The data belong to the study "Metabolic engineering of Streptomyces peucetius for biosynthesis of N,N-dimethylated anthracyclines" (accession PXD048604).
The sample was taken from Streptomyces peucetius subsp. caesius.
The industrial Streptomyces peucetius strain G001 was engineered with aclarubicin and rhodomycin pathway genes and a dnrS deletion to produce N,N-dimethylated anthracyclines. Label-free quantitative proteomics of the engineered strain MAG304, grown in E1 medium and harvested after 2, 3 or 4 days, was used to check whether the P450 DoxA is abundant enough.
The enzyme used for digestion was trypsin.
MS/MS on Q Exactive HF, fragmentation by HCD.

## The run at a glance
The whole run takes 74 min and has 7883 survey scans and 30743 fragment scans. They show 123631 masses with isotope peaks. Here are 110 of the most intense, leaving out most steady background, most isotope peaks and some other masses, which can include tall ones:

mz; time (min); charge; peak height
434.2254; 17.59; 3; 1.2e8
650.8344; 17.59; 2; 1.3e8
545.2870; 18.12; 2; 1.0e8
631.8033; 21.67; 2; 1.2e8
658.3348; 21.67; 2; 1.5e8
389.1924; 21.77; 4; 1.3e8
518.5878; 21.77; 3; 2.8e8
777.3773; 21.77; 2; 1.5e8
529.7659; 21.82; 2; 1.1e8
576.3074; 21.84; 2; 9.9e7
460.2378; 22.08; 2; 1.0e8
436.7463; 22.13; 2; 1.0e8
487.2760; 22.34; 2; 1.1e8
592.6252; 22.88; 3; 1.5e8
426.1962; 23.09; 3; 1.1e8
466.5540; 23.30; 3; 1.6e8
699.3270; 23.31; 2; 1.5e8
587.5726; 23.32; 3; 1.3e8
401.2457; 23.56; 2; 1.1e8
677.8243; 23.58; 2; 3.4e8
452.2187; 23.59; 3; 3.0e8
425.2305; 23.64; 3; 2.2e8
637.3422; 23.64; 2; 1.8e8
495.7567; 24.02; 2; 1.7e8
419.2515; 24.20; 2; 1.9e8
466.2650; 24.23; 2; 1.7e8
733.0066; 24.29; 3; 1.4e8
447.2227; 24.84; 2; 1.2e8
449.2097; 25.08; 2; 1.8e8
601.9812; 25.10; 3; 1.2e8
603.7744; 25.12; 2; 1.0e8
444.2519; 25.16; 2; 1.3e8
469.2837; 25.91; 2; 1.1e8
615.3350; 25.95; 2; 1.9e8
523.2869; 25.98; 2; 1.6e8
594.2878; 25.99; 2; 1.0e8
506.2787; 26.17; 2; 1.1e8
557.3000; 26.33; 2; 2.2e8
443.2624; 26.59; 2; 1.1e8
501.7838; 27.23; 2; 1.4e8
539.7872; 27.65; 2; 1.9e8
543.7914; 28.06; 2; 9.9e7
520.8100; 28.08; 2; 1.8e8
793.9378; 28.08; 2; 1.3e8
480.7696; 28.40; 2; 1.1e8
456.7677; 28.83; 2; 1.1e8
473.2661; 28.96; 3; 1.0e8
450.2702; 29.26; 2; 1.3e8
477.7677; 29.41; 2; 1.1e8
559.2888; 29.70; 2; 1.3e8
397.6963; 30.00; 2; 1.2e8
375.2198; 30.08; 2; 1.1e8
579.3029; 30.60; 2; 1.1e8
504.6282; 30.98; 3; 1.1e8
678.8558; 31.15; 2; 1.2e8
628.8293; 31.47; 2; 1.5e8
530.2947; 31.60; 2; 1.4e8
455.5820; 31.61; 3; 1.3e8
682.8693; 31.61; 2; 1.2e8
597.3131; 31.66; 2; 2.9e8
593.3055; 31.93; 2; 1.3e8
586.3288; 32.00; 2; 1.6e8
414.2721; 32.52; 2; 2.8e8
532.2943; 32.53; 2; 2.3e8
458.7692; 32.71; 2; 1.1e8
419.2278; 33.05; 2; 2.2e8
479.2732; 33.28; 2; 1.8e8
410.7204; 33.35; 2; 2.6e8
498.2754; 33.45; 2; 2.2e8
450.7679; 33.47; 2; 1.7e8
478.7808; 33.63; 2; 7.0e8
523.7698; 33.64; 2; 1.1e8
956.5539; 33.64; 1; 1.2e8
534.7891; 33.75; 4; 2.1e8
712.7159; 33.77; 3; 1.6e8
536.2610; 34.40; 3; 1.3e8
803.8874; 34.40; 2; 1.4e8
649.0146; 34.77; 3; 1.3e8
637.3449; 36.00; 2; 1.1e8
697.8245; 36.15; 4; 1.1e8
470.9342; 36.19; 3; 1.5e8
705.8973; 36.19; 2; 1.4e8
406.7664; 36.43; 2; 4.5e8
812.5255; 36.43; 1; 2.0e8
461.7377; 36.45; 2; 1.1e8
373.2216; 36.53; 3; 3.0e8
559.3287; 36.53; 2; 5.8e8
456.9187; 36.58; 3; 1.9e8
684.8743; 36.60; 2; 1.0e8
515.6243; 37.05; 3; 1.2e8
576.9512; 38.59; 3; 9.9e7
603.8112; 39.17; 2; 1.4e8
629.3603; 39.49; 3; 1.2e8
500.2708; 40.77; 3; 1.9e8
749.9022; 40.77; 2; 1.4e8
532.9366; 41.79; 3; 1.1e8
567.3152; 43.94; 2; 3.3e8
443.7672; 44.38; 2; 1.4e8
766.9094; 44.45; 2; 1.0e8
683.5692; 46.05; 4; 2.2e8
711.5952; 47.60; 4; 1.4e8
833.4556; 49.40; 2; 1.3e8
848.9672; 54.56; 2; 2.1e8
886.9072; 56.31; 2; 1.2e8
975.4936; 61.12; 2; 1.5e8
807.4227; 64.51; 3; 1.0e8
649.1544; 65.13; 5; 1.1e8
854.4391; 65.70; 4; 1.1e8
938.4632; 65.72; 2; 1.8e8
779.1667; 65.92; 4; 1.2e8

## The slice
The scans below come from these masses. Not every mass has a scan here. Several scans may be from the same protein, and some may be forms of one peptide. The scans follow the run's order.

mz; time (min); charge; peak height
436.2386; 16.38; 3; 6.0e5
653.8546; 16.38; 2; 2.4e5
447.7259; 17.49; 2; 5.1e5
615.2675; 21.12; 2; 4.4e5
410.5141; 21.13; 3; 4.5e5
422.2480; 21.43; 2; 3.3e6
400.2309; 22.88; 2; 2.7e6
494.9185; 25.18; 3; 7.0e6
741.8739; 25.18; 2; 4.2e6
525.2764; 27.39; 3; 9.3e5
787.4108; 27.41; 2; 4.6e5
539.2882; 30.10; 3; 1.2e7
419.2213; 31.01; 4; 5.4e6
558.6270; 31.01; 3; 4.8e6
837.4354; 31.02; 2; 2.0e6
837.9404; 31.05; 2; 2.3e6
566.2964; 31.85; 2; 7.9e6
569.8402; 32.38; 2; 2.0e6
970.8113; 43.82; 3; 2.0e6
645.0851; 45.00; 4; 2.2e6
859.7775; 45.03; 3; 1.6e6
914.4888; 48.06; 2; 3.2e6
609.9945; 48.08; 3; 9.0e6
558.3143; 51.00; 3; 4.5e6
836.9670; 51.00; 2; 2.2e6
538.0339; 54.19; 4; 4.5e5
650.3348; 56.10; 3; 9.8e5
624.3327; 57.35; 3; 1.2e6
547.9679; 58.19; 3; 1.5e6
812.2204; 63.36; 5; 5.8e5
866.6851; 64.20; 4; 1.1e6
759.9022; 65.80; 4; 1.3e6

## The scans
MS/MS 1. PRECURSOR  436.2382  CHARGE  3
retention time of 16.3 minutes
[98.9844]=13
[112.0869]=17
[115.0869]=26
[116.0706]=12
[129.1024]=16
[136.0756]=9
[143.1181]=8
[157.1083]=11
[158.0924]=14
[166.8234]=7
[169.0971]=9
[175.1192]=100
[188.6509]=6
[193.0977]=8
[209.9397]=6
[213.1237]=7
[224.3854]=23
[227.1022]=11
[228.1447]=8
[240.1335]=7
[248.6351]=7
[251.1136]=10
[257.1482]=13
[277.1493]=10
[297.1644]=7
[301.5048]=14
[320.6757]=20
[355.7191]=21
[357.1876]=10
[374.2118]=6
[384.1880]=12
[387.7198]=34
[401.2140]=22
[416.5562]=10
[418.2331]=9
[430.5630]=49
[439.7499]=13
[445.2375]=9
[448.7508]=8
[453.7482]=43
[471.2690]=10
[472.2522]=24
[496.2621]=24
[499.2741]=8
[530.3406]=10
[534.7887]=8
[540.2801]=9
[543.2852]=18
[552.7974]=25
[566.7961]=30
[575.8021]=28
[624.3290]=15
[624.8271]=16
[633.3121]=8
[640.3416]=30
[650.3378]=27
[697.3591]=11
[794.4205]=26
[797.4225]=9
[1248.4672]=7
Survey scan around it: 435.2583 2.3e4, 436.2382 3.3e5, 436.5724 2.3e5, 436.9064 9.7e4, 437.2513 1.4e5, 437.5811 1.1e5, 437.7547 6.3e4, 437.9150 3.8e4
Sequence: RAERPGPAAPER (0.99)
Annotation: Imm-R-NH3 (112.09), y1-H2O (157.11), y1-NH3 (158.09), internal PA (169.10), y1 (175.12), internal PE (227.10), b2 (228.14), internal PAA (240.13), b4-NH3 2+ (248.64), b4 2+ (257.15), b5-NH3 2+ (297.16), y6 2+ (320.68), b3 (357.19), y3-NH3 (384.19), y3 (401.21), b8 2+ (418.23), precursor-NH3 3+ (430.56), b9-NH3 2+ (445.24), b9 2+ (453.75), y4 (472.25), b4-NH3 (496.26), y10 2+ (540.28), y5 (543.29), b11 2+ (566.80), y11 2+ (575.80), y6 (640.34), b6-NH3 (650.34), y7 (697.36), y8 (794.42)

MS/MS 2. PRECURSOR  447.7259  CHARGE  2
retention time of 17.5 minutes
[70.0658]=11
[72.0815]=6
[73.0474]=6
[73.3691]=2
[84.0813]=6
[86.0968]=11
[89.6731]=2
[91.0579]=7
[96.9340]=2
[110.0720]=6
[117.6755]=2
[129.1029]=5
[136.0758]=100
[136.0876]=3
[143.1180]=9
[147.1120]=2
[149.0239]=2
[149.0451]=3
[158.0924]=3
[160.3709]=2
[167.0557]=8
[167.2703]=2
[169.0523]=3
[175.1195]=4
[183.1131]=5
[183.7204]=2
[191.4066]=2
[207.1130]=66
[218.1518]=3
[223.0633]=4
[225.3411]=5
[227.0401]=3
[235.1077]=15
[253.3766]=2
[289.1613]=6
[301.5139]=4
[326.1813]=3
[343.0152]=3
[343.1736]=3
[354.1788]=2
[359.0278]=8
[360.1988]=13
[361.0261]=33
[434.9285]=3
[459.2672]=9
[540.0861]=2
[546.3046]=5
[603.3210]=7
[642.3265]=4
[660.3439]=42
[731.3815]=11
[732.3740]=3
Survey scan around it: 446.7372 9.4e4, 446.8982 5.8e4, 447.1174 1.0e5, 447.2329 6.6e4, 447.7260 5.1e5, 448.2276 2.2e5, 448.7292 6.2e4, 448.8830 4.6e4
Sequence: YAGGSVAGGR (0.99)
Annotation: Imm-V (72.08), Imm-Y (136.08), y1-NH3 (158.09), y1 (175.12), a2 (207.11), b2 (235.11), y3 (289.16), y4-NH3 (343.17), y4 (360.20), y5 (459.27), y6 (546.30), y7 (603.32), y8-H2O (642.33), y8 (660.34), y9 (731.38)

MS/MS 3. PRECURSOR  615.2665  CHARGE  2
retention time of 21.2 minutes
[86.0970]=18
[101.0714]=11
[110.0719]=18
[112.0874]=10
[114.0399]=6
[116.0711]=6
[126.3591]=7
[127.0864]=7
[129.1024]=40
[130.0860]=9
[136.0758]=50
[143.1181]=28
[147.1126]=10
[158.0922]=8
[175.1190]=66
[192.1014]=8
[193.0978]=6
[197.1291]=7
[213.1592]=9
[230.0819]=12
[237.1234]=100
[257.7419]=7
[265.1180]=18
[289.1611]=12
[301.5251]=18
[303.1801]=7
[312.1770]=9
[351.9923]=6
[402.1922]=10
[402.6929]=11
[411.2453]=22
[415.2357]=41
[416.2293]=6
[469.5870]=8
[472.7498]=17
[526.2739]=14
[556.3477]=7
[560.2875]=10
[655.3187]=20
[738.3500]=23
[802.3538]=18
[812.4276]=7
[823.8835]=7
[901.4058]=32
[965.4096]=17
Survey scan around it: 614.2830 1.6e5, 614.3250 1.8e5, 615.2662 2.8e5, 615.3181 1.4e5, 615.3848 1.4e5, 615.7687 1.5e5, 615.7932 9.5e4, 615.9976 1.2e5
Sequence: TYYM[Oxidation]EDVHR (0.99)
Annotation: Imm-H (110.07), Imm-R-NH3 (112.09), Imm-Y (136.08), y1-NH3 (158.09), y1 (175.12), a2 (237.12), b2 (265.12), y2 (312.18), y3 (411.25), y4 (526.27), y5 (655.32), y6-CH4SO (738.35), y6 (802.35), y7 (965.41)

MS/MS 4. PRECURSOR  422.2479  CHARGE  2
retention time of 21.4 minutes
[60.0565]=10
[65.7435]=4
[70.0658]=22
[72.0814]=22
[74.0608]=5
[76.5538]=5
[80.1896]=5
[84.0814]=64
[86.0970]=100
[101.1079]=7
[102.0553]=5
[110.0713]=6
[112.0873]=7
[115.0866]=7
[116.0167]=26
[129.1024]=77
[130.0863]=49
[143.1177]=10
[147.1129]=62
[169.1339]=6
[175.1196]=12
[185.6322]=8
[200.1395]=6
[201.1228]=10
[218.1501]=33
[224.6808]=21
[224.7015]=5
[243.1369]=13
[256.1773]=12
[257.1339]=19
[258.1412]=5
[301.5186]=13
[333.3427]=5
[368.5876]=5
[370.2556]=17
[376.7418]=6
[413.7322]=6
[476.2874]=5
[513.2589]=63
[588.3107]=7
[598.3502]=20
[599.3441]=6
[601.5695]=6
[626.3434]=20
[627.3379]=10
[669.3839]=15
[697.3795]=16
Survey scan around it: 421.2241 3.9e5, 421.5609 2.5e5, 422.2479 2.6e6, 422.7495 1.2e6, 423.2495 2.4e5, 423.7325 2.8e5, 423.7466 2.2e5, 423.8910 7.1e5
Sequence: RVPC[Carbamidomethyl]LAK (0.90)
Annotation: Imm-P (70.07), Imm-V (72.08), Imm-K-NH3 (84.08), Imm-L/I (86.10), Imm-K (101.11), Imm-R-NH3 (112.09), y1-H2O (129.10), y1-NH3 (130.09), y1 (147.11), y2-H2O (200.14), y2-NH3 (201.12), y2 (218.15), b2 (256.18), b4 2+ (257.13), precursor-NH3 2+ (413.73), b4 (513.26), y5 (588.31), a5 (598.35), b5 (626.34), a6 (669.38), b6 (697.38)

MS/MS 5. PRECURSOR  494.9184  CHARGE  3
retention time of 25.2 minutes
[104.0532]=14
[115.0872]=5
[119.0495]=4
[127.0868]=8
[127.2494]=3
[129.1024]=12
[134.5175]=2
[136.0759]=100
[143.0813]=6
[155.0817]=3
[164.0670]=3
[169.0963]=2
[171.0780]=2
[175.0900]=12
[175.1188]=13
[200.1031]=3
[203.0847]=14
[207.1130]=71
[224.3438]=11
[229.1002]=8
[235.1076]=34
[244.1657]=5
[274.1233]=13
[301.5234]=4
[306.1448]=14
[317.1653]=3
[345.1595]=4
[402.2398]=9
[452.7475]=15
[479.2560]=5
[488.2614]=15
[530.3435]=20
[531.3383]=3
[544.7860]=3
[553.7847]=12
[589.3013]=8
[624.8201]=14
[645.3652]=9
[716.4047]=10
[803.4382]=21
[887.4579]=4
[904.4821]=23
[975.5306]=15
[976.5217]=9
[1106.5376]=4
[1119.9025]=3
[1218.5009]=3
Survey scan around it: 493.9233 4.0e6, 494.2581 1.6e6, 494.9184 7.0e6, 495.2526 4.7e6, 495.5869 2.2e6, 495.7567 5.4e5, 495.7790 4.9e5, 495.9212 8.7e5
Sequence: AYAAMATSADKGAVR (0.99)
Annotation: Imm-M (104.05), internal AA-CO (115.09), Imm-Y (136.08), internal AA (143.08), internal AM-CO (175.09), y1 (175.12), internal AM (203.08), a2 (207.11), b2 (235.11), internal AAM (274.12), b3 (306.14), internal AAMA (345.16), y4 (402.24), y9 2+ (452.75), y10-H2O 2+ (479.26), y10 2+ (488.26), y5 (530.34), y11-H2O 2+ (544.79), y11 2+ (553.78), y12 2+ (589.30), y13 2+ (624.82), y6 (645.37), y7 (716.40), y8 (803.44), y9-NH3 (887.46), y9 (904.48), y10 (975.53)

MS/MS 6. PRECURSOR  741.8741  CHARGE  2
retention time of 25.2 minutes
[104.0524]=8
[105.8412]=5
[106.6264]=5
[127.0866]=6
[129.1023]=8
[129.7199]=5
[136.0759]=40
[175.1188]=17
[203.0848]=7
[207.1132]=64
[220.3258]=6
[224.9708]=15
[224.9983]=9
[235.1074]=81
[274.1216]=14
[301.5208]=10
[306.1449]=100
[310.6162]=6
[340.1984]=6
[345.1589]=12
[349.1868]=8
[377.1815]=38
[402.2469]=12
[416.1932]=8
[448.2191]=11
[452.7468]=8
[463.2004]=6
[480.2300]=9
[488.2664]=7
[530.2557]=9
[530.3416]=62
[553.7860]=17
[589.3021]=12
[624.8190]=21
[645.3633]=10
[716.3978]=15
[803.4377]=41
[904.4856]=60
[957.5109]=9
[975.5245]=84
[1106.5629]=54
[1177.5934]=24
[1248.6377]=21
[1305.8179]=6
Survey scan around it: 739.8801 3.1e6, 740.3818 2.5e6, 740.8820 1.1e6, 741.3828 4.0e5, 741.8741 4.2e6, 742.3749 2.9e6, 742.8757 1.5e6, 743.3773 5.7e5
The same neutral mass as scan 5, at another charge and at about the same time. Recurring here: scan 5's y8, y9, y9 2+, y10, y10 2+, y11 2+, y12 2+ and y13 2+.
Sequence: AYAAMATSADKGAVR (0.99)
Annotation: Imm-M (104.05), Imm-Y (136.08), y1 (175.12), internal AM (203.08), a2 (207.11), b2 (235.11), internal AAM (274.12), b3 (306.14), internal AAMA (345.16), a4 (349.19), b4 (377.18), y4 (402.25), y9 2+ (452.75), y10 2+ (488.27), y5 (530.34), y11 2+ (553.79), y12 2+ (589.30), y13 2+ (624.82), y6 (645.36), y7 (716.40), y8 (803.44), y9 (904.49), y10-H2O (957.51), y10 (975.52), y11 (1106.56), y12 (1177.59), y13 (1248.64)

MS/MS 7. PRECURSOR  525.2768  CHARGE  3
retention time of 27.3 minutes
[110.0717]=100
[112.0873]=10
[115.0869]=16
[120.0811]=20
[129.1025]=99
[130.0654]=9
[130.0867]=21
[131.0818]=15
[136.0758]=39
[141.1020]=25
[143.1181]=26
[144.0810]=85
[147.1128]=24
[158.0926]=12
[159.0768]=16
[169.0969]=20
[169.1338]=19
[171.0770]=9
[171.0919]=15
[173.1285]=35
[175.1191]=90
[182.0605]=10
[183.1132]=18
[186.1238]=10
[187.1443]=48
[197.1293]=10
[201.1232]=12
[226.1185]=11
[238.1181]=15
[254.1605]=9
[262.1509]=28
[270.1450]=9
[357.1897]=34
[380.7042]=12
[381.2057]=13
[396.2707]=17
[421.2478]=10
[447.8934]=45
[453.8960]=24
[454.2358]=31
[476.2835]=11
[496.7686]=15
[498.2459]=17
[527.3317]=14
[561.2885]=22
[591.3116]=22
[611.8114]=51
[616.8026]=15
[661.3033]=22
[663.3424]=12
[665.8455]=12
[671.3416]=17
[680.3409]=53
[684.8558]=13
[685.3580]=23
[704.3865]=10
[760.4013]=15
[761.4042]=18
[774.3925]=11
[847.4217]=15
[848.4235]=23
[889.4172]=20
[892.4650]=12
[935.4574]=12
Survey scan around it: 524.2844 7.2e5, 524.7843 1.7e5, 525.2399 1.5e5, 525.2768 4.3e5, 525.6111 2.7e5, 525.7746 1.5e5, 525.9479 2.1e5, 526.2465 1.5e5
Sequence: TLHTELGREQSFR (0.90)
Annotation: Imm-H (110.07), Imm-R-NH3 (112.09), Imm-F (120.08), y1-NH3 (158.09), y1 (175.12), a2 (187.14), b2-H2O (197.13), y11 3+ (453.90), y8 2+ (496.77), y9 2+ (561.29), y10 2+ (611.81), y11-H2O 2+ (671.34), y11 2+ (680.34)

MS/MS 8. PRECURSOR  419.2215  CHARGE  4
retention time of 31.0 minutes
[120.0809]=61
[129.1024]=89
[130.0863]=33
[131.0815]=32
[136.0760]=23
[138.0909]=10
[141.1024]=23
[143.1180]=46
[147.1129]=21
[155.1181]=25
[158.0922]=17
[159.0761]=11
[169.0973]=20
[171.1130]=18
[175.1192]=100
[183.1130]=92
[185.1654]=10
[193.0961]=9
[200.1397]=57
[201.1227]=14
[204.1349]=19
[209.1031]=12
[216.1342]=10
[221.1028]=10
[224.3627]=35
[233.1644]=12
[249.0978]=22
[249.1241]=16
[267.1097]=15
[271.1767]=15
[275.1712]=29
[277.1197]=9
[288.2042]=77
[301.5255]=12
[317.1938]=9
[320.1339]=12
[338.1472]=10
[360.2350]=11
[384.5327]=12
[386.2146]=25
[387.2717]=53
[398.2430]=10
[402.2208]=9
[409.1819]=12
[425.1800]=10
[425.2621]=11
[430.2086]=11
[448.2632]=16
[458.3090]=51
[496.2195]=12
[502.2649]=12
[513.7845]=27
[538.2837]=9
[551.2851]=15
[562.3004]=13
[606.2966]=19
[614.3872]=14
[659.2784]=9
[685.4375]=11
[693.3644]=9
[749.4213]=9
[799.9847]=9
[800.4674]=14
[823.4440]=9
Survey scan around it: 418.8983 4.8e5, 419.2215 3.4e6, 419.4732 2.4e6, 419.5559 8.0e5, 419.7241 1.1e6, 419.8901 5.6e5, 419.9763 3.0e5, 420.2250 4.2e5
Sequence: SAEHAYSKDGGLAVLR (0.99)
Annotation: a2 (131.08), Imm-Y (136.08), y1-NH3 (158.09), b2 (159.08), y1 (175.12), y2-NH3 (271.18), y2 (288.20), internal AEH-H2O (320.13), internal AEH (338.15), y3 (387.27), internal AEHA (409.18), b4 (425.18), y4 (458.31), b5 (496.22), b6 (659.28), y7 (685.44), y8 (800.47)

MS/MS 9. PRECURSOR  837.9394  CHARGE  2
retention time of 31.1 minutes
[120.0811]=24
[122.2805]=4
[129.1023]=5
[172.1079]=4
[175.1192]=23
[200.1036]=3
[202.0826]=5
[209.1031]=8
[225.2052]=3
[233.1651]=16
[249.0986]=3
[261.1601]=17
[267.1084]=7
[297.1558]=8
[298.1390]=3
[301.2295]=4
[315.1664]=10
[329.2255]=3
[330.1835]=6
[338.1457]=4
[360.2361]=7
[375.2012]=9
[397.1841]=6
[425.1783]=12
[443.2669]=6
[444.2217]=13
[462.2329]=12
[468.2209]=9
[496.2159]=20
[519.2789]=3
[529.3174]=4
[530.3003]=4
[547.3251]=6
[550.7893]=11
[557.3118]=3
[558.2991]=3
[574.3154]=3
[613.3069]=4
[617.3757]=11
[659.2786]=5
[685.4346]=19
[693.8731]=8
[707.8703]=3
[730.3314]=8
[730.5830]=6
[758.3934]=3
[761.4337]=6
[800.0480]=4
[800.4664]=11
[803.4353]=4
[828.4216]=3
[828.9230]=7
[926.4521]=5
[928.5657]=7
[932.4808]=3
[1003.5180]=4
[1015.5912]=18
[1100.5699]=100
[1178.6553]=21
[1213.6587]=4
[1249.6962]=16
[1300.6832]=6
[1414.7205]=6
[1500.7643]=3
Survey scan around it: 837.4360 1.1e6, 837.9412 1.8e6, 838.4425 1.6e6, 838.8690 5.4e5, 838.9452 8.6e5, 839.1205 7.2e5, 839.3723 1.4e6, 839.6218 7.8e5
Sequence: SAEHAYSKDGGLAVLR at M+1 (0.99)
Annotation: y1 (175.12), internal AEH (338.15), a4 (397.18), b4 (425.18), a5 (468.22), b5 (496.22), b6 (659.28), y7 (685.43), y13 2+ (693.87), y14 2+ (758.39), y8 (800.47), precursor-H2O 2+ (828.42), precursor-NH3 2+ (828.92), y9 (928.57), y10 (1015.59), y11 (1178.66), y12 (1249.70)
Further peaks fit a co-eluting peptide: FLNSLPAEADKEGKR (2+, m/z 837.94): b2 (261.16), y3 (360.24), b3 (375.20), b4 (462.23), y5 (617.38), y7 (803.44), y8 (932.48), y9 (1003.52), y10 (1100.57), y11 (1213.66), y12 (1300.68), b14 (1500.76)

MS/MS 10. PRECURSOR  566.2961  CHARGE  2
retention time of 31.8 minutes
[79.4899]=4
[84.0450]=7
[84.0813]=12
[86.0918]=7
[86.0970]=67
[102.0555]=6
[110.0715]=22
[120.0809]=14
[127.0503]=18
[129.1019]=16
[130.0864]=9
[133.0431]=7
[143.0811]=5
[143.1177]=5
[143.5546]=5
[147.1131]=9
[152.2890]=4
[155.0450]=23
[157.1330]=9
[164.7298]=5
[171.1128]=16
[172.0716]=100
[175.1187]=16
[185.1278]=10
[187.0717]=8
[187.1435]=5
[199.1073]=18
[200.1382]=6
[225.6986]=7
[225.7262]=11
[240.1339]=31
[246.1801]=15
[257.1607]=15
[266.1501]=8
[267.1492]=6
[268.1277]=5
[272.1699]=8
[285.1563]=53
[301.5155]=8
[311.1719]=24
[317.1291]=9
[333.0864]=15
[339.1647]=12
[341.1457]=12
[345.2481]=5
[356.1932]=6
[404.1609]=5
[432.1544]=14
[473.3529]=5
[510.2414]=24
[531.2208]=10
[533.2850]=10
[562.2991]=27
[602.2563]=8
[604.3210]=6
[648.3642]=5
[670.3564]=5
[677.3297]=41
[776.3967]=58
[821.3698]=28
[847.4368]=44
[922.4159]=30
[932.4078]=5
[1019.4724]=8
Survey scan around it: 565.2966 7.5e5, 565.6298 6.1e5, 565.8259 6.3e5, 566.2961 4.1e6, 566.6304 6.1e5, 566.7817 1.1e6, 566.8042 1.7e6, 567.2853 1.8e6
Sequence: GNLAVDGC[Carbamidomethyl]VVK (0.99)
Annotation: Imm-K-NH3 (84.08), Imm-L/I (86.10), y1-H2O (129.10), y1-NH3 (130.09), Imm-C(cam) (133.04), internal AV-CO (143.12), y1 (147.11), b2-NH3 (155.05), internal LA-CO (157.13), internal AV (171.11), b2 (172.07), internal LA (185.13), y2 (246.18), a3 (257.16), b3-H2O (267.15), b3-NH3 (268.13), b3 (285.16), internal GC[Carbamidomethyl]V (317.13), internal DGC[Carbamidomethyl] (333.09), y6 2+ (339.16), y3 (345.25), b4 (356.19), internal VDGC[Carbamidomethyl] (432.15), y5 (562.30), y6 (677.33), y7 (776.40), y8 (847.44)

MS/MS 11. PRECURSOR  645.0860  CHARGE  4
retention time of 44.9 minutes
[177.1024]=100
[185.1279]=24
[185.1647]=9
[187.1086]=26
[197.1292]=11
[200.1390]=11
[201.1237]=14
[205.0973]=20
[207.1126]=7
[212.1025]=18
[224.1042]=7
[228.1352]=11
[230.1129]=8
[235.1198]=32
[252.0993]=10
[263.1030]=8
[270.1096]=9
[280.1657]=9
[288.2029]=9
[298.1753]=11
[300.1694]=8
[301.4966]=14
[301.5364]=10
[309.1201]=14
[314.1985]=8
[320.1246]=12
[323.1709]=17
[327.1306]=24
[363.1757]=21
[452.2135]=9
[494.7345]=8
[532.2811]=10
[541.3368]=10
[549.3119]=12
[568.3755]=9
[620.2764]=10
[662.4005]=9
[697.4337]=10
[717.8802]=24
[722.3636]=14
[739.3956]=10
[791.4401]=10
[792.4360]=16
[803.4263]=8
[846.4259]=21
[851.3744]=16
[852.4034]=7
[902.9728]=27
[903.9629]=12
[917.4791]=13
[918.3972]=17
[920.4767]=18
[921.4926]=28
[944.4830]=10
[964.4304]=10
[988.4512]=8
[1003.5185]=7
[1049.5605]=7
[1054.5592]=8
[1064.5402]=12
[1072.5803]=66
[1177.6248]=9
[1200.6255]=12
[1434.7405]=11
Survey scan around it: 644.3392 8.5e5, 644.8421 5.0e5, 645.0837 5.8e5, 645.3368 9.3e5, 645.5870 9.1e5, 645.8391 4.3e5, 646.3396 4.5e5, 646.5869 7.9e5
Sequence: GFDGPVTVIGAEPHQPYDRPPLSK (0.90)
Annotation: a2 (177.10), b2 (205.10), internal DGP (270.11), internal PVT-H2O (280.17), internal PVT (298.18), b3 (320.12), internal PHQ (363.18), y5 (541.34), y6 (697.43), y12 2+ (717.88), y15 2+ (846.43), y16 2+ (902.97), y9-H2O (1054.56), y9 (1072.58), y10 (1200.63), y12 (1434.74)

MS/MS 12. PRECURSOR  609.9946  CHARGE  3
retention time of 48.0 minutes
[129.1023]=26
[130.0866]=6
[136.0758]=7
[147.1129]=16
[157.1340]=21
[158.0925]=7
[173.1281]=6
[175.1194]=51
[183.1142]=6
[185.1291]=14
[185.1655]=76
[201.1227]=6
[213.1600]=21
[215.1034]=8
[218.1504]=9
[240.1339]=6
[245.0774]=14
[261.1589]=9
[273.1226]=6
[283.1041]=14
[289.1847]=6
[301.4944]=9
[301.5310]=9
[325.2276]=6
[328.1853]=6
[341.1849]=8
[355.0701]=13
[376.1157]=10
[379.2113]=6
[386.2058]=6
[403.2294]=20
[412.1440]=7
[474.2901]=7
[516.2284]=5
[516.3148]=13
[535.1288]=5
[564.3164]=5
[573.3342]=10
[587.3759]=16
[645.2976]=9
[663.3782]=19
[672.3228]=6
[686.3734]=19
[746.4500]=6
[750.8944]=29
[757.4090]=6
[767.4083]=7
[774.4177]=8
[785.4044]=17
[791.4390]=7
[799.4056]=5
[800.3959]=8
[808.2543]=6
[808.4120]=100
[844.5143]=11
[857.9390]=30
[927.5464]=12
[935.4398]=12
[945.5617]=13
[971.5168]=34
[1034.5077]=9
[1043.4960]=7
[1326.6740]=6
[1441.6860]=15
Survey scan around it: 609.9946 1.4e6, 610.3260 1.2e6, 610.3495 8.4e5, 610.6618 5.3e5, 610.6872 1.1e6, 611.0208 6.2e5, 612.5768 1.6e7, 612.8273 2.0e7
Sequence: IVDEMLRPTAEAVLDR (0.99)
Annotation: y1-NH3 (158.09), y1 (175.12), a2 (185.17), b2 (213.16), internal VD (215.10), internal DE (245.08), y2-NH3 (273.12), b3 (328.19), internal DEM (376.12), y3-NH3 (386.21), y3 (403.23), y10 2+ (564.32), y5 (573.33), y12 2+ (686.37), y13 2+ (750.89), y14-H2O 2+ (799.41), y14 2+ (808.41), y15 2+ (857.94), y9 (971.52), b12 (1326.67)
Further peaks fit a co-eluting peptide: IKEEDGIVTGTVIEVVK (3+, m/z 610.35): y1 (147.11), y4 (474.29), y5 (587.38), b6 (672.32), b7 (785.40), y8 (844.51), y9 (945.56)

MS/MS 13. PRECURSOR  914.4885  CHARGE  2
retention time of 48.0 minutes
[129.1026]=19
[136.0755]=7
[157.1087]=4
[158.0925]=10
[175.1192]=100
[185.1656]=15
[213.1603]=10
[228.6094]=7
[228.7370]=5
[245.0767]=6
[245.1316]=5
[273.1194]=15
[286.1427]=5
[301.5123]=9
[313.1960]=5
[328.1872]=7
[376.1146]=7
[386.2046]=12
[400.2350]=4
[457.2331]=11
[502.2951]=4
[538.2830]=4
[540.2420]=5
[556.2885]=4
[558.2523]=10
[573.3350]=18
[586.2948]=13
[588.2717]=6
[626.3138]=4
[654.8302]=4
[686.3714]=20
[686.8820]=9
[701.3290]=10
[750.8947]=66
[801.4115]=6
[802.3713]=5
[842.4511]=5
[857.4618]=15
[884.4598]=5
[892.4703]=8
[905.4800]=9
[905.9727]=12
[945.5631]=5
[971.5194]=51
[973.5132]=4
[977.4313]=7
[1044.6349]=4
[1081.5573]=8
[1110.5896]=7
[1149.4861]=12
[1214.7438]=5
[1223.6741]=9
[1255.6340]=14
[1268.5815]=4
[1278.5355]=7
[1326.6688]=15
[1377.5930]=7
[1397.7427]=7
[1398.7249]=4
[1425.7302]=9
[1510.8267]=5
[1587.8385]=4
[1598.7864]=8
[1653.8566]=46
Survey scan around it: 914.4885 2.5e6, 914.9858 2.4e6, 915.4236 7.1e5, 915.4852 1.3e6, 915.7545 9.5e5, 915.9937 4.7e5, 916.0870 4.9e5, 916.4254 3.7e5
The same neutral mass as scan 12, in a different charge state and at about the same time. Shared peaks include scan 12's b2, b3, b12, y1, y5, y9, y12 2+ and y13 2+.
Sequence: IVDEMLRPTAEAVLDR (0.99)
Annotation: y1-H2O (157.11), y1-NH3 (158.09), y1 (175.12), a2 (185.17), b2 (213.16), internal DE (245.08), internal ML (245.13), y2-NH3 (273.12), b3 (328.19), internal DEM (376.11), y3-NH3 (386.20), b4 (457.23), y4 (502.30), y5 (573.34), b5 (588.27), b12-H2O 2+ (654.83), y12 2+ (686.37), y13 2+ (750.89), b7 (857.46), precursor-H2O 2+ (905.48), precursor-NH3 2+ (905.97), y9 (971.52), y10-NH3 (1110.59), y11-NH3 (1223.67), b11 (1255.63), b12 (1326.67), a13 (1397.74), b13 (1425.73), y14-NH3 (1598.79), b15 (1653.86)

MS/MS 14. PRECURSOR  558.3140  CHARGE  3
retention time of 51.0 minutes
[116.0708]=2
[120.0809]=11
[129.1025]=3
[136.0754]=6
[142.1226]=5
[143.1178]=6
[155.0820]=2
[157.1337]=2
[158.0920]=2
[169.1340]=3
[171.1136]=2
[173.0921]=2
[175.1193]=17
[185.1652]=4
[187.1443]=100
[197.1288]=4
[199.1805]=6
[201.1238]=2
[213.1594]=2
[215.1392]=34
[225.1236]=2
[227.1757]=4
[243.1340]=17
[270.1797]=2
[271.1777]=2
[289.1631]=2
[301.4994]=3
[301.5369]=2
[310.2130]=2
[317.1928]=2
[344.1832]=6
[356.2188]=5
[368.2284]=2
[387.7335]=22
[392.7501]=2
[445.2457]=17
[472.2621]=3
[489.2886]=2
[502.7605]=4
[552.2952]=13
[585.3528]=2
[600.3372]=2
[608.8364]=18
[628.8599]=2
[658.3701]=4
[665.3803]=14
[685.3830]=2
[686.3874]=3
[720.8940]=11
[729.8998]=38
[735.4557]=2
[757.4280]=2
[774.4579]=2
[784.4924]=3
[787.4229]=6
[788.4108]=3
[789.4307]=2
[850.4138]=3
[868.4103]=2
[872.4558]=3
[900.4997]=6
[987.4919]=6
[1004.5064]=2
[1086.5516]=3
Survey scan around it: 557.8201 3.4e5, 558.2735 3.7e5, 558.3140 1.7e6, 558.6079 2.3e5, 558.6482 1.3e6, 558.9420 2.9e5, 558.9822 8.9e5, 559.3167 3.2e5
Sequence: TIELLVDDATLASRR (0.99)
Annotation: internal AT-H2O (155.08), y1-NH3 (158.09), internal AT (173.09), y1 (175.12), internal LV-CO (185.17), a2 (187.14), b2-H2O (197.13), internal LL-CO (199.18), internal LV (213.16), b2 (215.14), internal IE-H2O (225.12), internal LL (227.18), internal IE (243.13), b3 (344.18), internal IEL (356.22), y7 2+ (387.73), y8 2+ (445.25), y4-NH3 (472.26), y4 (489.29), y9 2+ (502.76), y10 2+ (552.30), y5-NH3 (585.35), y11 2+ (608.84), y12 2+ (665.38), y13-H2O 2+ (720.89), y13 2+ (729.90), y7-NH3 (757.43), y7 (774.46), y8-NH3 (872.46), y9-NH3 (987.49), y9 (1004.51), y10-NH3 (1086.55)

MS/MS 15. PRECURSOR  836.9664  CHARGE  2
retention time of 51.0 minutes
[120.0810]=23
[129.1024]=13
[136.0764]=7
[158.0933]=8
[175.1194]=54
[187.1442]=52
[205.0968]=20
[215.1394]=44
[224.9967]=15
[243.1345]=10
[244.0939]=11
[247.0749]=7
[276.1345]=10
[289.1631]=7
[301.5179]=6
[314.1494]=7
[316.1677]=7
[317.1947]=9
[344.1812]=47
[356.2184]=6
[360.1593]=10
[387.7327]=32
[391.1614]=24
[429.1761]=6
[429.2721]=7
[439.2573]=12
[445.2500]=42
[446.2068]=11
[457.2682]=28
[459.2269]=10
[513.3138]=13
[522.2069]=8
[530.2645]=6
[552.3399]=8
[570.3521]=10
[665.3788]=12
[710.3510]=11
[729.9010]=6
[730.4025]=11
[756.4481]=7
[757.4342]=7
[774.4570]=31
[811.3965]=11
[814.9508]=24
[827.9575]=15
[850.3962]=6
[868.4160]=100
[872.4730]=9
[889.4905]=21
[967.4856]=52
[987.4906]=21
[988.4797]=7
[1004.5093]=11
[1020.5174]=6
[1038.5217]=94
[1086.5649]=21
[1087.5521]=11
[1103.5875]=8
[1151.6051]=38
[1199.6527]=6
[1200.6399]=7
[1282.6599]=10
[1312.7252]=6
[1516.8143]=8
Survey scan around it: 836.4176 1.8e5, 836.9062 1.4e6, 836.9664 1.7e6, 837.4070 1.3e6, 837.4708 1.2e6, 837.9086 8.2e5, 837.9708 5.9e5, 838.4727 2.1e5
Same neutral mass as scan 14, at another charge and at about the same time. Recurring here: that scan's b3, y1, y7, y7 2+, y8 2+, y9, y12 2+ and y13 2+.
Sequence: TIELLVDDATLASRR (0.99)
Annotation: y1-NH3 (158.09), y1 (175.12), a2 (187.14), b2 (215.14), internal IE (243.13), b3 (344.18), internal IEL (356.22), y7 2+ (387.73), a4 (429.27), b4-H2O (439.26), y8 2+ (445.25), b4 (457.27), b5-H2O (552.34), b5 (570.35), y12 2+ (665.38), y13 2+ (729.90), y13 2+ 13C (730.40), y7-H2O (756.45), y7-NH3 (757.43), y7 (774.46), precursor-H2O 2+ (827.96), y8-NH3 (872.47), y8 (889.49), y9-NH3 (987.49), y9 (1004.51), y10-NH3 (1086.56), y10 (1103.59), y11-NH3 (1199.65), y12-NH3 (1312.73)
Further peaks fit a co-eluting peptide: FGADMLAVGTTYEAAR (2+, m/z 836.91): b2 (205.10), b3 (276.13), y3 (317.19), b4 (391.16), b5 (522.21), y6 (710.35), y7 (811.40), y8 (868.42), y9 (967.49), y10 (1038.52), y11 (1151.61)

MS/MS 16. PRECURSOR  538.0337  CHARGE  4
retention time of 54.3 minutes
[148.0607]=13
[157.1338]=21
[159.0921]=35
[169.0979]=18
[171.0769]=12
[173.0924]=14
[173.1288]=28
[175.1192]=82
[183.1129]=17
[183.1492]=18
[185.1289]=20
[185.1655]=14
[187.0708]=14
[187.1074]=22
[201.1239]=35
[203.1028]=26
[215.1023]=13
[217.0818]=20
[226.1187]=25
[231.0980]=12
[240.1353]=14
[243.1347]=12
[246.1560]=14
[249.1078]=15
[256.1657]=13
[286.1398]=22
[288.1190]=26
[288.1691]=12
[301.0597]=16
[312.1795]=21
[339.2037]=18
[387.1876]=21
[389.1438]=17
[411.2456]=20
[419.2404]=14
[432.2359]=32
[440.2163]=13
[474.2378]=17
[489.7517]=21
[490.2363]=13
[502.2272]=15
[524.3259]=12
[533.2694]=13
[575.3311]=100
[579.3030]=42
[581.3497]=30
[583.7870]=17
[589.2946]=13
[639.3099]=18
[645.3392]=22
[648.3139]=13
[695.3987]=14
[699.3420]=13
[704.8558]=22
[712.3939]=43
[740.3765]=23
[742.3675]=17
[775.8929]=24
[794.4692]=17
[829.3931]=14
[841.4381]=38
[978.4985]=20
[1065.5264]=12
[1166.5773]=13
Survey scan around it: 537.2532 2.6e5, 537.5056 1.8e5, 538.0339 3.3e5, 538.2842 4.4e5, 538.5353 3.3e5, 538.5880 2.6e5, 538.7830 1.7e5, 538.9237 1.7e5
Sequence: VTADVLAALETSHEMGLVHR (0.99)
Annotation: a2 (173.13), y1 (175.12), b2-H2O (183.11), b2 (201.12), internal LAA (256.17), internal ADV (286.14), internal TAD (288.12), y2 (312.18), b4 (387.19), y3 (411.25), y8 2+ (489.75), y4 (524.33), y9 2+ (533.27), y5 (581.35), y10 2+ (583.79), y11-H2O 2+ (639.31), y11 2+ (648.31), y12 2+ (704.86), y6 (712.39), y13 2+ (740.38), y14 2+ (775.89), y7 (841.44), y8 (978.50), y9 (1065.53), y10 (1166.58)
Further peaks fit a co-eluting peptide: TDERWPSYFAWR (3+, m/z 538.59): b2 (217.08), y3 (432.24), b4 (502.23), y4 (579.30), y5 (742.37)

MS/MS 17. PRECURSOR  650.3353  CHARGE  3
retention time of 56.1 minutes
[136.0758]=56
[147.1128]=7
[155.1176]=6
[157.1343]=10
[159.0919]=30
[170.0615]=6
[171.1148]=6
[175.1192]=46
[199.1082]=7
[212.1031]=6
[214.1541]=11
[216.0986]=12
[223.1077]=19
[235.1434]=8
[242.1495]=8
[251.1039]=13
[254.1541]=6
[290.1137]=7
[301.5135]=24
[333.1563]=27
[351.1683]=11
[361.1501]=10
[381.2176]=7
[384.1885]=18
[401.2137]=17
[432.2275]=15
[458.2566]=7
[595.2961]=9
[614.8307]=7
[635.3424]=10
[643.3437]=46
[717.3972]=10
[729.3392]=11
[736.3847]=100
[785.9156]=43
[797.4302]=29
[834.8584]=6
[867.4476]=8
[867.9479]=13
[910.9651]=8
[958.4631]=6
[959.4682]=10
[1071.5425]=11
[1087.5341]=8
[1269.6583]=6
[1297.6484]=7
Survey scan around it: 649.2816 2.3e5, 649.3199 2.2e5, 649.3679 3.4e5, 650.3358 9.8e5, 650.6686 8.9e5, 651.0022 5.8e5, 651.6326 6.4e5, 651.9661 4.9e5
Sequence: AGSYVWGFQRPWIPER (0.99)
Annotation: Imm-Y (136.08), Imm-W (159.09), y1 (175.12), b3 (216.10), internal SY-CO (223.11), internal SY (251.10), internal GFQ (333.16), b4-H2O (361.15), y3-NH3 (384.19), y3 (401.21), y9 2+ (614.83), y10 2+ (643.34), y11 2+ (736.38), y12 2+ (785.92), y6 (797.43), y13 2+ (867.45), y13 2+ 13C (867.95), y14 2+ (910.97)

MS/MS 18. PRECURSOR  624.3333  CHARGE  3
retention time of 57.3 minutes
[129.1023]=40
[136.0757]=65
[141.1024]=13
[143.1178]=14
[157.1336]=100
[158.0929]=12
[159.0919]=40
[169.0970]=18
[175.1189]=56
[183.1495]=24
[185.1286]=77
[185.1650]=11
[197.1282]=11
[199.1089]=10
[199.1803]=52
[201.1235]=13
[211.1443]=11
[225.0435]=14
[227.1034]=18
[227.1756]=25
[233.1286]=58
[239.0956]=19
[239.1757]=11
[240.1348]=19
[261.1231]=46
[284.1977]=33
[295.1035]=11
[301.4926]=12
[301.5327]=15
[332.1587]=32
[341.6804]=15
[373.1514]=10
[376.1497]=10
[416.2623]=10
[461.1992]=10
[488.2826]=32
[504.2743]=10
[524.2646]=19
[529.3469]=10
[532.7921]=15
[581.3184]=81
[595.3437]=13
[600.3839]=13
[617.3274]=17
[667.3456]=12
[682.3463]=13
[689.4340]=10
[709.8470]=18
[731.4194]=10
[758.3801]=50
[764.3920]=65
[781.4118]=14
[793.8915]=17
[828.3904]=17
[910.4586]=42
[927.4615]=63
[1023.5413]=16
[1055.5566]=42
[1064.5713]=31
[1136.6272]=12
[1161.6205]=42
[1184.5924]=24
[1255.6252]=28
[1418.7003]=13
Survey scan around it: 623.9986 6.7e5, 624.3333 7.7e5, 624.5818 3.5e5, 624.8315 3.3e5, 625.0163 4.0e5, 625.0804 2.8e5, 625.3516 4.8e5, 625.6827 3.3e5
Sequence: ALVAPYAEKYFEAIER at M+1 (0.99)
Annotation: Imm-Y (136.08), internal AP-CO (141.10), a2 (157.13), y1-NH3 (158.09), internal AP (169.10), y1 (175.12), b2 (185.13), internal PY-CO (233.13), internal PY (261.12), b3 (284.20), internal APY (332.16), y4 (488.28), y5 (617.33), y11 2+ (709.85), y12 2+ (758.38), y6 (764.39), y13 2+ (793.89), y7 (927.46), y8 (1055.56), y9 (1184.59), y10 (1255.63), y11 (1418.70)

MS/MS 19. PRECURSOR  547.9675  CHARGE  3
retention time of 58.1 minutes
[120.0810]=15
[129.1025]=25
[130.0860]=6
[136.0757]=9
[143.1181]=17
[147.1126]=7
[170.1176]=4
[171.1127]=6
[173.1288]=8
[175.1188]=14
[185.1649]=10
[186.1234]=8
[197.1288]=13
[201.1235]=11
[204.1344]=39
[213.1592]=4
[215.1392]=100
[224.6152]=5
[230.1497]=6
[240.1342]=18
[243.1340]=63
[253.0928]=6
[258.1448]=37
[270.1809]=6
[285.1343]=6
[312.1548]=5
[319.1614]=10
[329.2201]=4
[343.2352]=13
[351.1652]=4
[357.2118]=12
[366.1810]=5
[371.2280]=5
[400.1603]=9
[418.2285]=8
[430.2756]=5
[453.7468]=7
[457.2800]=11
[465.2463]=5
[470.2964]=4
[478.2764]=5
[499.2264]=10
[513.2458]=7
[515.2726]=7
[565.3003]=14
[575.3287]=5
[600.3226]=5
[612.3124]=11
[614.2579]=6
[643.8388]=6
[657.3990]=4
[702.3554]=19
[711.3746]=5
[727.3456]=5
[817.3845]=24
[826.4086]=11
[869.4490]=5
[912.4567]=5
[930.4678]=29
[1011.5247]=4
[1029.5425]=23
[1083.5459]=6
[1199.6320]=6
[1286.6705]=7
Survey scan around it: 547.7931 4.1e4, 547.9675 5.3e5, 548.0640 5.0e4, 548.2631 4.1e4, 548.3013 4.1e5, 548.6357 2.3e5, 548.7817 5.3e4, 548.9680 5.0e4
Sequence: IEISGIVIDHFVDGK (0.99)
Annotation: Imm-F (120.08), y1-H2O (129.10), y1-NH3 (130.09), internal GI-CO (143.12), y1 (147.11), internal GI (171.11), internal IS-CO (173.13), internal IV-CO (185.16), y2-H2O (186.12), internal IS (201.12), y2 (204.13), internal IV (213.16), a2 (215.14), internal ISG-H2O (240.13), b2 (243.13), internal DH (253.09), internal ISG (258.14), internal GIV (270.18), internal HF (285.13), y3 (319.16), internal SGIV (357.21), internal ISGI (371.23), internal DHF (400.16), y4 (418.23), internal VIDH (465.25), internal DHFV (499.23), internal IDHF (513.25), y9 2+ (515.27), y5 (565.30), y11 2+ (600.32), y12 2+ (643.84), y6 (702.36), y7 (817.38), y8-H2O (912.46), y8 (930.47), y9-H2O (1011.52), y9 (1029.54), y11 (1199.63), y12 (1286.67)

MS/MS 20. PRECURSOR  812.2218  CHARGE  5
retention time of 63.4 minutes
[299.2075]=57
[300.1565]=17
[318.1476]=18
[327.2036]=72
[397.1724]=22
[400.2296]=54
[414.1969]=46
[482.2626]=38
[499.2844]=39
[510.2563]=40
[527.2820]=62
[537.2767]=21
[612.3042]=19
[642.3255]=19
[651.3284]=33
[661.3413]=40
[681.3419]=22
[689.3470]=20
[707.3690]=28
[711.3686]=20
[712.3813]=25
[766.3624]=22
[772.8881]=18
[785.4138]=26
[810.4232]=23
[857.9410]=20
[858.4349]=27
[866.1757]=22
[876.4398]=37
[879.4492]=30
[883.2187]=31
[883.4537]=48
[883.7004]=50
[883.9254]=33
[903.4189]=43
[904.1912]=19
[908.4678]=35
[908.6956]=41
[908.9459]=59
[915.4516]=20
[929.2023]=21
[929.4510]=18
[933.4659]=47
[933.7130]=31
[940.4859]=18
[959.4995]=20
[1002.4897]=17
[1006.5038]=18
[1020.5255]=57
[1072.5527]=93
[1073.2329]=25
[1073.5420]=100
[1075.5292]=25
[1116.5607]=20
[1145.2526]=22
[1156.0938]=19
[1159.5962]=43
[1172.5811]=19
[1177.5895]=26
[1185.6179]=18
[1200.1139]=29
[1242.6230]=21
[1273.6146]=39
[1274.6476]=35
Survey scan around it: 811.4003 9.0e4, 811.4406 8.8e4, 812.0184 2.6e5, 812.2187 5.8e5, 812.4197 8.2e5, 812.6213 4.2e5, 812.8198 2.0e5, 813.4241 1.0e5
Sequence: GIENIPSEGGALVVANHSGTLPLDGLMLQVAVHDNHPAGR at M+1 (0.80) / GIENIPSEGGALVVAN[Deamidated]HSGTLPLDGLMLQVAVHDNHPAGR (0.10)
Either deamidation, or the instrument picked a heavier isotope.
Annotation under the best match: b3 (300.16), b4-NH3 (397.17), y4 (400.23), b4 (414.20), a5 (499.28), b5-NH3 (510.26), b5 (527.28), y12-NH3 2+ (642.33), y6 (651.33), y13 2+ (707.37), b7 (711.37), y7 (766.36), y14 2+ (772.89), y16 2+ (857.94), y16 2+ 13C (858.43), y8 (903.42), y17 2+ (915.45), y27 3+ (940.49), y9 (1002.49), y19 2+ (1020.53), y10 (1073.54), y22 2+ (1156.09), y11 (1172.58), b25 2+ (1200.11)

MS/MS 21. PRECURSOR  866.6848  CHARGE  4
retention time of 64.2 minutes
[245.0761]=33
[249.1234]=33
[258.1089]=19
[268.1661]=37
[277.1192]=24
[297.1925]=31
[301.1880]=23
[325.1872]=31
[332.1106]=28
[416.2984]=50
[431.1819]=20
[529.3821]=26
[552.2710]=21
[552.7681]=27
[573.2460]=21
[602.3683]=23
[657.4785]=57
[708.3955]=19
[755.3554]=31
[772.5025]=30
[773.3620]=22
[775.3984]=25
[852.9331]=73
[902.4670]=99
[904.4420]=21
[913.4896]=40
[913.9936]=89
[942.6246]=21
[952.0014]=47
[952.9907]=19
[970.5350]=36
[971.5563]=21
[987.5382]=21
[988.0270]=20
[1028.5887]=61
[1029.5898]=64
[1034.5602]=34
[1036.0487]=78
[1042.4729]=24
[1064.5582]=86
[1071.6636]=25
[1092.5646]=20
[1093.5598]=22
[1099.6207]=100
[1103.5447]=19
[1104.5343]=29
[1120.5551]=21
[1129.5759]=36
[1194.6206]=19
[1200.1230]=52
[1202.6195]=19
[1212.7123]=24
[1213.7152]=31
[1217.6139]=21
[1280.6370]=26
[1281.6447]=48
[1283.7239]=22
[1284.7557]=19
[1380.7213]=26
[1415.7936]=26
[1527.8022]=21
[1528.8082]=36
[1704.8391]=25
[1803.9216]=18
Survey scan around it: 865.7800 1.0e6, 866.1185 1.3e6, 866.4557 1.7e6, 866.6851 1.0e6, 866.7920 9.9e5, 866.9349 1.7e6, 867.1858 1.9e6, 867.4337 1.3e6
Sequence: TAGVDESIWTFEGPAVVC[Carbamidomethyl]ESQEEAVDKILRK (0.99)
Annotation: internal PAV (268.17), internal GPAV (325.19), internal DES (332.11), y3 (416.30), y4 (529.38), b6 (573.25), y5 (657.48), y12 2+ (708.40), b8-H2O (755.36), y6 (772.50), b8 (773.36), y14 2+ (852.93), y15 2+ (902.47), y16 2+ (952.00), y18 2+ (1036.05), b10-H2O (1042.47), y19 2+ (1064.56), y9 (1071.66), y20-NH3 2+ (1120.56), y21 2+ (1202.62), y12 (1415.79), y13-NH3 (1527.80), y13-NH3 13C (1528.81), y14 (1704.84), y15 (1803.92)

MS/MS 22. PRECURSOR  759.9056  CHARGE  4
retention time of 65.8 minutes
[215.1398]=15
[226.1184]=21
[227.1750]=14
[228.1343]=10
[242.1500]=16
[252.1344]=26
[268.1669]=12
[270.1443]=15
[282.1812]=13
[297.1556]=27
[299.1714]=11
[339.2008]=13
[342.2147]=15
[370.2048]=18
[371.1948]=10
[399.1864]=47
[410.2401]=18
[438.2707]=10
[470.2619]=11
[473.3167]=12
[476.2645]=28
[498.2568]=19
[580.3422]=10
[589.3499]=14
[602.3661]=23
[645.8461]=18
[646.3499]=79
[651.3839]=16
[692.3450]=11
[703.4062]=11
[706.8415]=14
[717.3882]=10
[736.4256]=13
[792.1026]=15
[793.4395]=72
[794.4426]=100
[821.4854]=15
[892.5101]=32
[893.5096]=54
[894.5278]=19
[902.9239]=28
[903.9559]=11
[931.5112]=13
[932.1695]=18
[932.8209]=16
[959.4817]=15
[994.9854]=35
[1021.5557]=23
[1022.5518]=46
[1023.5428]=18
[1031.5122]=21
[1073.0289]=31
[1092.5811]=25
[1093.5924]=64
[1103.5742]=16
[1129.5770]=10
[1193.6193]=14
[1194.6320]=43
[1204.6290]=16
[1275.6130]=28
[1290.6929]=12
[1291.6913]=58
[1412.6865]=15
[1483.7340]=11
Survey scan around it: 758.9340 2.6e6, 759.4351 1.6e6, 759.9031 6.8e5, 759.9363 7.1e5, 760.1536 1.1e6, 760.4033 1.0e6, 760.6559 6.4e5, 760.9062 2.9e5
Sequence: GAPAIGLAGALGVALSAYAHGDGDTLDEAKVR (0.90)
Annotation: b3 (226.12), internal GVA (228.13), internal AIG (242.15), internal PAI (282.18), b4 (297.16), internal GLAG (299.17), internal PAIG (339.20), b5 (410.24), y4 (473.32), b7 (580.34), y5 (602.37), b8 (651.38), y13 2+ (706.84), y6 (717.39), b11 (892.51), y17 2+ (902.92), y8 (931.51), y18 2+ (959.48), y19 2+ (994.99), y21 2+ (1073.03), y10 (1103.57), y22 2+ (1129.58), y24 2+ (1193.62), y12 (1275.61), y13 (1412.69), y14 (1483.73)

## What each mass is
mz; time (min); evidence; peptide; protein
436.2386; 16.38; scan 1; RAERPGPAAPER; -
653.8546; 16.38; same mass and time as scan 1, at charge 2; RAERPGPAAPER; -
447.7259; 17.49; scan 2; YAGGSVAGGR; non-specific serine/threonine protein kinase (A0ABY6IBL8)
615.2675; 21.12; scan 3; TYYM[Oxidation]EDVHR; ilvD
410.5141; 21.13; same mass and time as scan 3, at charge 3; TYYM[Oxidation]EDVHR; ilvD
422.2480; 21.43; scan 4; RVPC[Carbamidomethyl]LAK; ilvD
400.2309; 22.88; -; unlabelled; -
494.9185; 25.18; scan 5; AYAAMATSADKGAVR; ilvD
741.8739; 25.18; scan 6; AYAAMATSADKGAVR; ilvD
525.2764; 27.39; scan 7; TLHTELGREQSFR; non-specific serine/threonine protein kinase (A0ABY6IBL8)
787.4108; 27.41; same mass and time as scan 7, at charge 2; TLHTELGREQSFR; non-specific serine/threonine protein kinase (A0ABY6IBL8)
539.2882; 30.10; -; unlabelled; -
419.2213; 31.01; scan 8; SAEHAYSKDGGLAVLR; ilvD
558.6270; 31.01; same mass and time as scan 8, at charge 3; SAEHAYSKDGGLAVLR; ilvD
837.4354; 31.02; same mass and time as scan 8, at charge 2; SAEHAYSKDGGLAVLR; ilvD
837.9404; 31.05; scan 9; SAEHAYSKDGGLAVLR at M+1; ilvD
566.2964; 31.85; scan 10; GNLAVDGC[Carbamidomethyl]VVK; ilvD
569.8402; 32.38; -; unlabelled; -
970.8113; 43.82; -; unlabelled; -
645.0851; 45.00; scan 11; GFDGPVTVIGAEPHQPYDRPPLSK; -
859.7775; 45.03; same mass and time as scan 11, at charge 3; GFDGPVTVIGAEPHQPYDRPPLSK; -
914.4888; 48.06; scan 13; IVDEMLRPTAEAVLDR; -
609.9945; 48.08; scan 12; IVDEMLRPTAEAVLDR; -
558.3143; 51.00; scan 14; TIELLVDDATLASRR; ilvD
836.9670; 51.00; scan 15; TIELLVDDATLASRR; ilvD
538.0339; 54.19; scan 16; VTADVLAALETSHEMGLVHR; non-specific serine/threonine protein kinase (A0ABY6IBL8)
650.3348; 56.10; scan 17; AGSYVWGFQRPWIPER; -
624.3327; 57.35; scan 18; ALVAPYAEKYFEAIER at M+1; -
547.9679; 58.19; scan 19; IEISGIVIDHFVDGK; -
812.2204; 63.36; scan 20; GIENIPSEGGALVVANHSGTLPLDGLMLQVAVHDNHPAGR at M+1 (uncertain); -
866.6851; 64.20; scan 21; TAGVDESIWTFEGPAVVC[Carbamidomethyl]ESQEEAVDKILRK; ilvD
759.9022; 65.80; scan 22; GAPAIGLAGALGVALSAYAHGDGDTLDEAKVR; -

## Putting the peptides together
- Scans 2, 7 and 16: 3 peptides of non-specific serine/threonine protein kinase (OGH68_18945, A0ABY6IBL8). These scans cover residues 10-19, 50-62 and 131-150 of its 538 residues.
- Scans 3, 4, 5, 6, 8, 9, 10, 14, 15 and 21: 7 peptides of Dihydroxy-acid dehydratase (ilvD, A0ABY6I9G1). These scans cover residues 309-315, 325-333, 417-474, 561-575 and 597-611 of its 617 residues.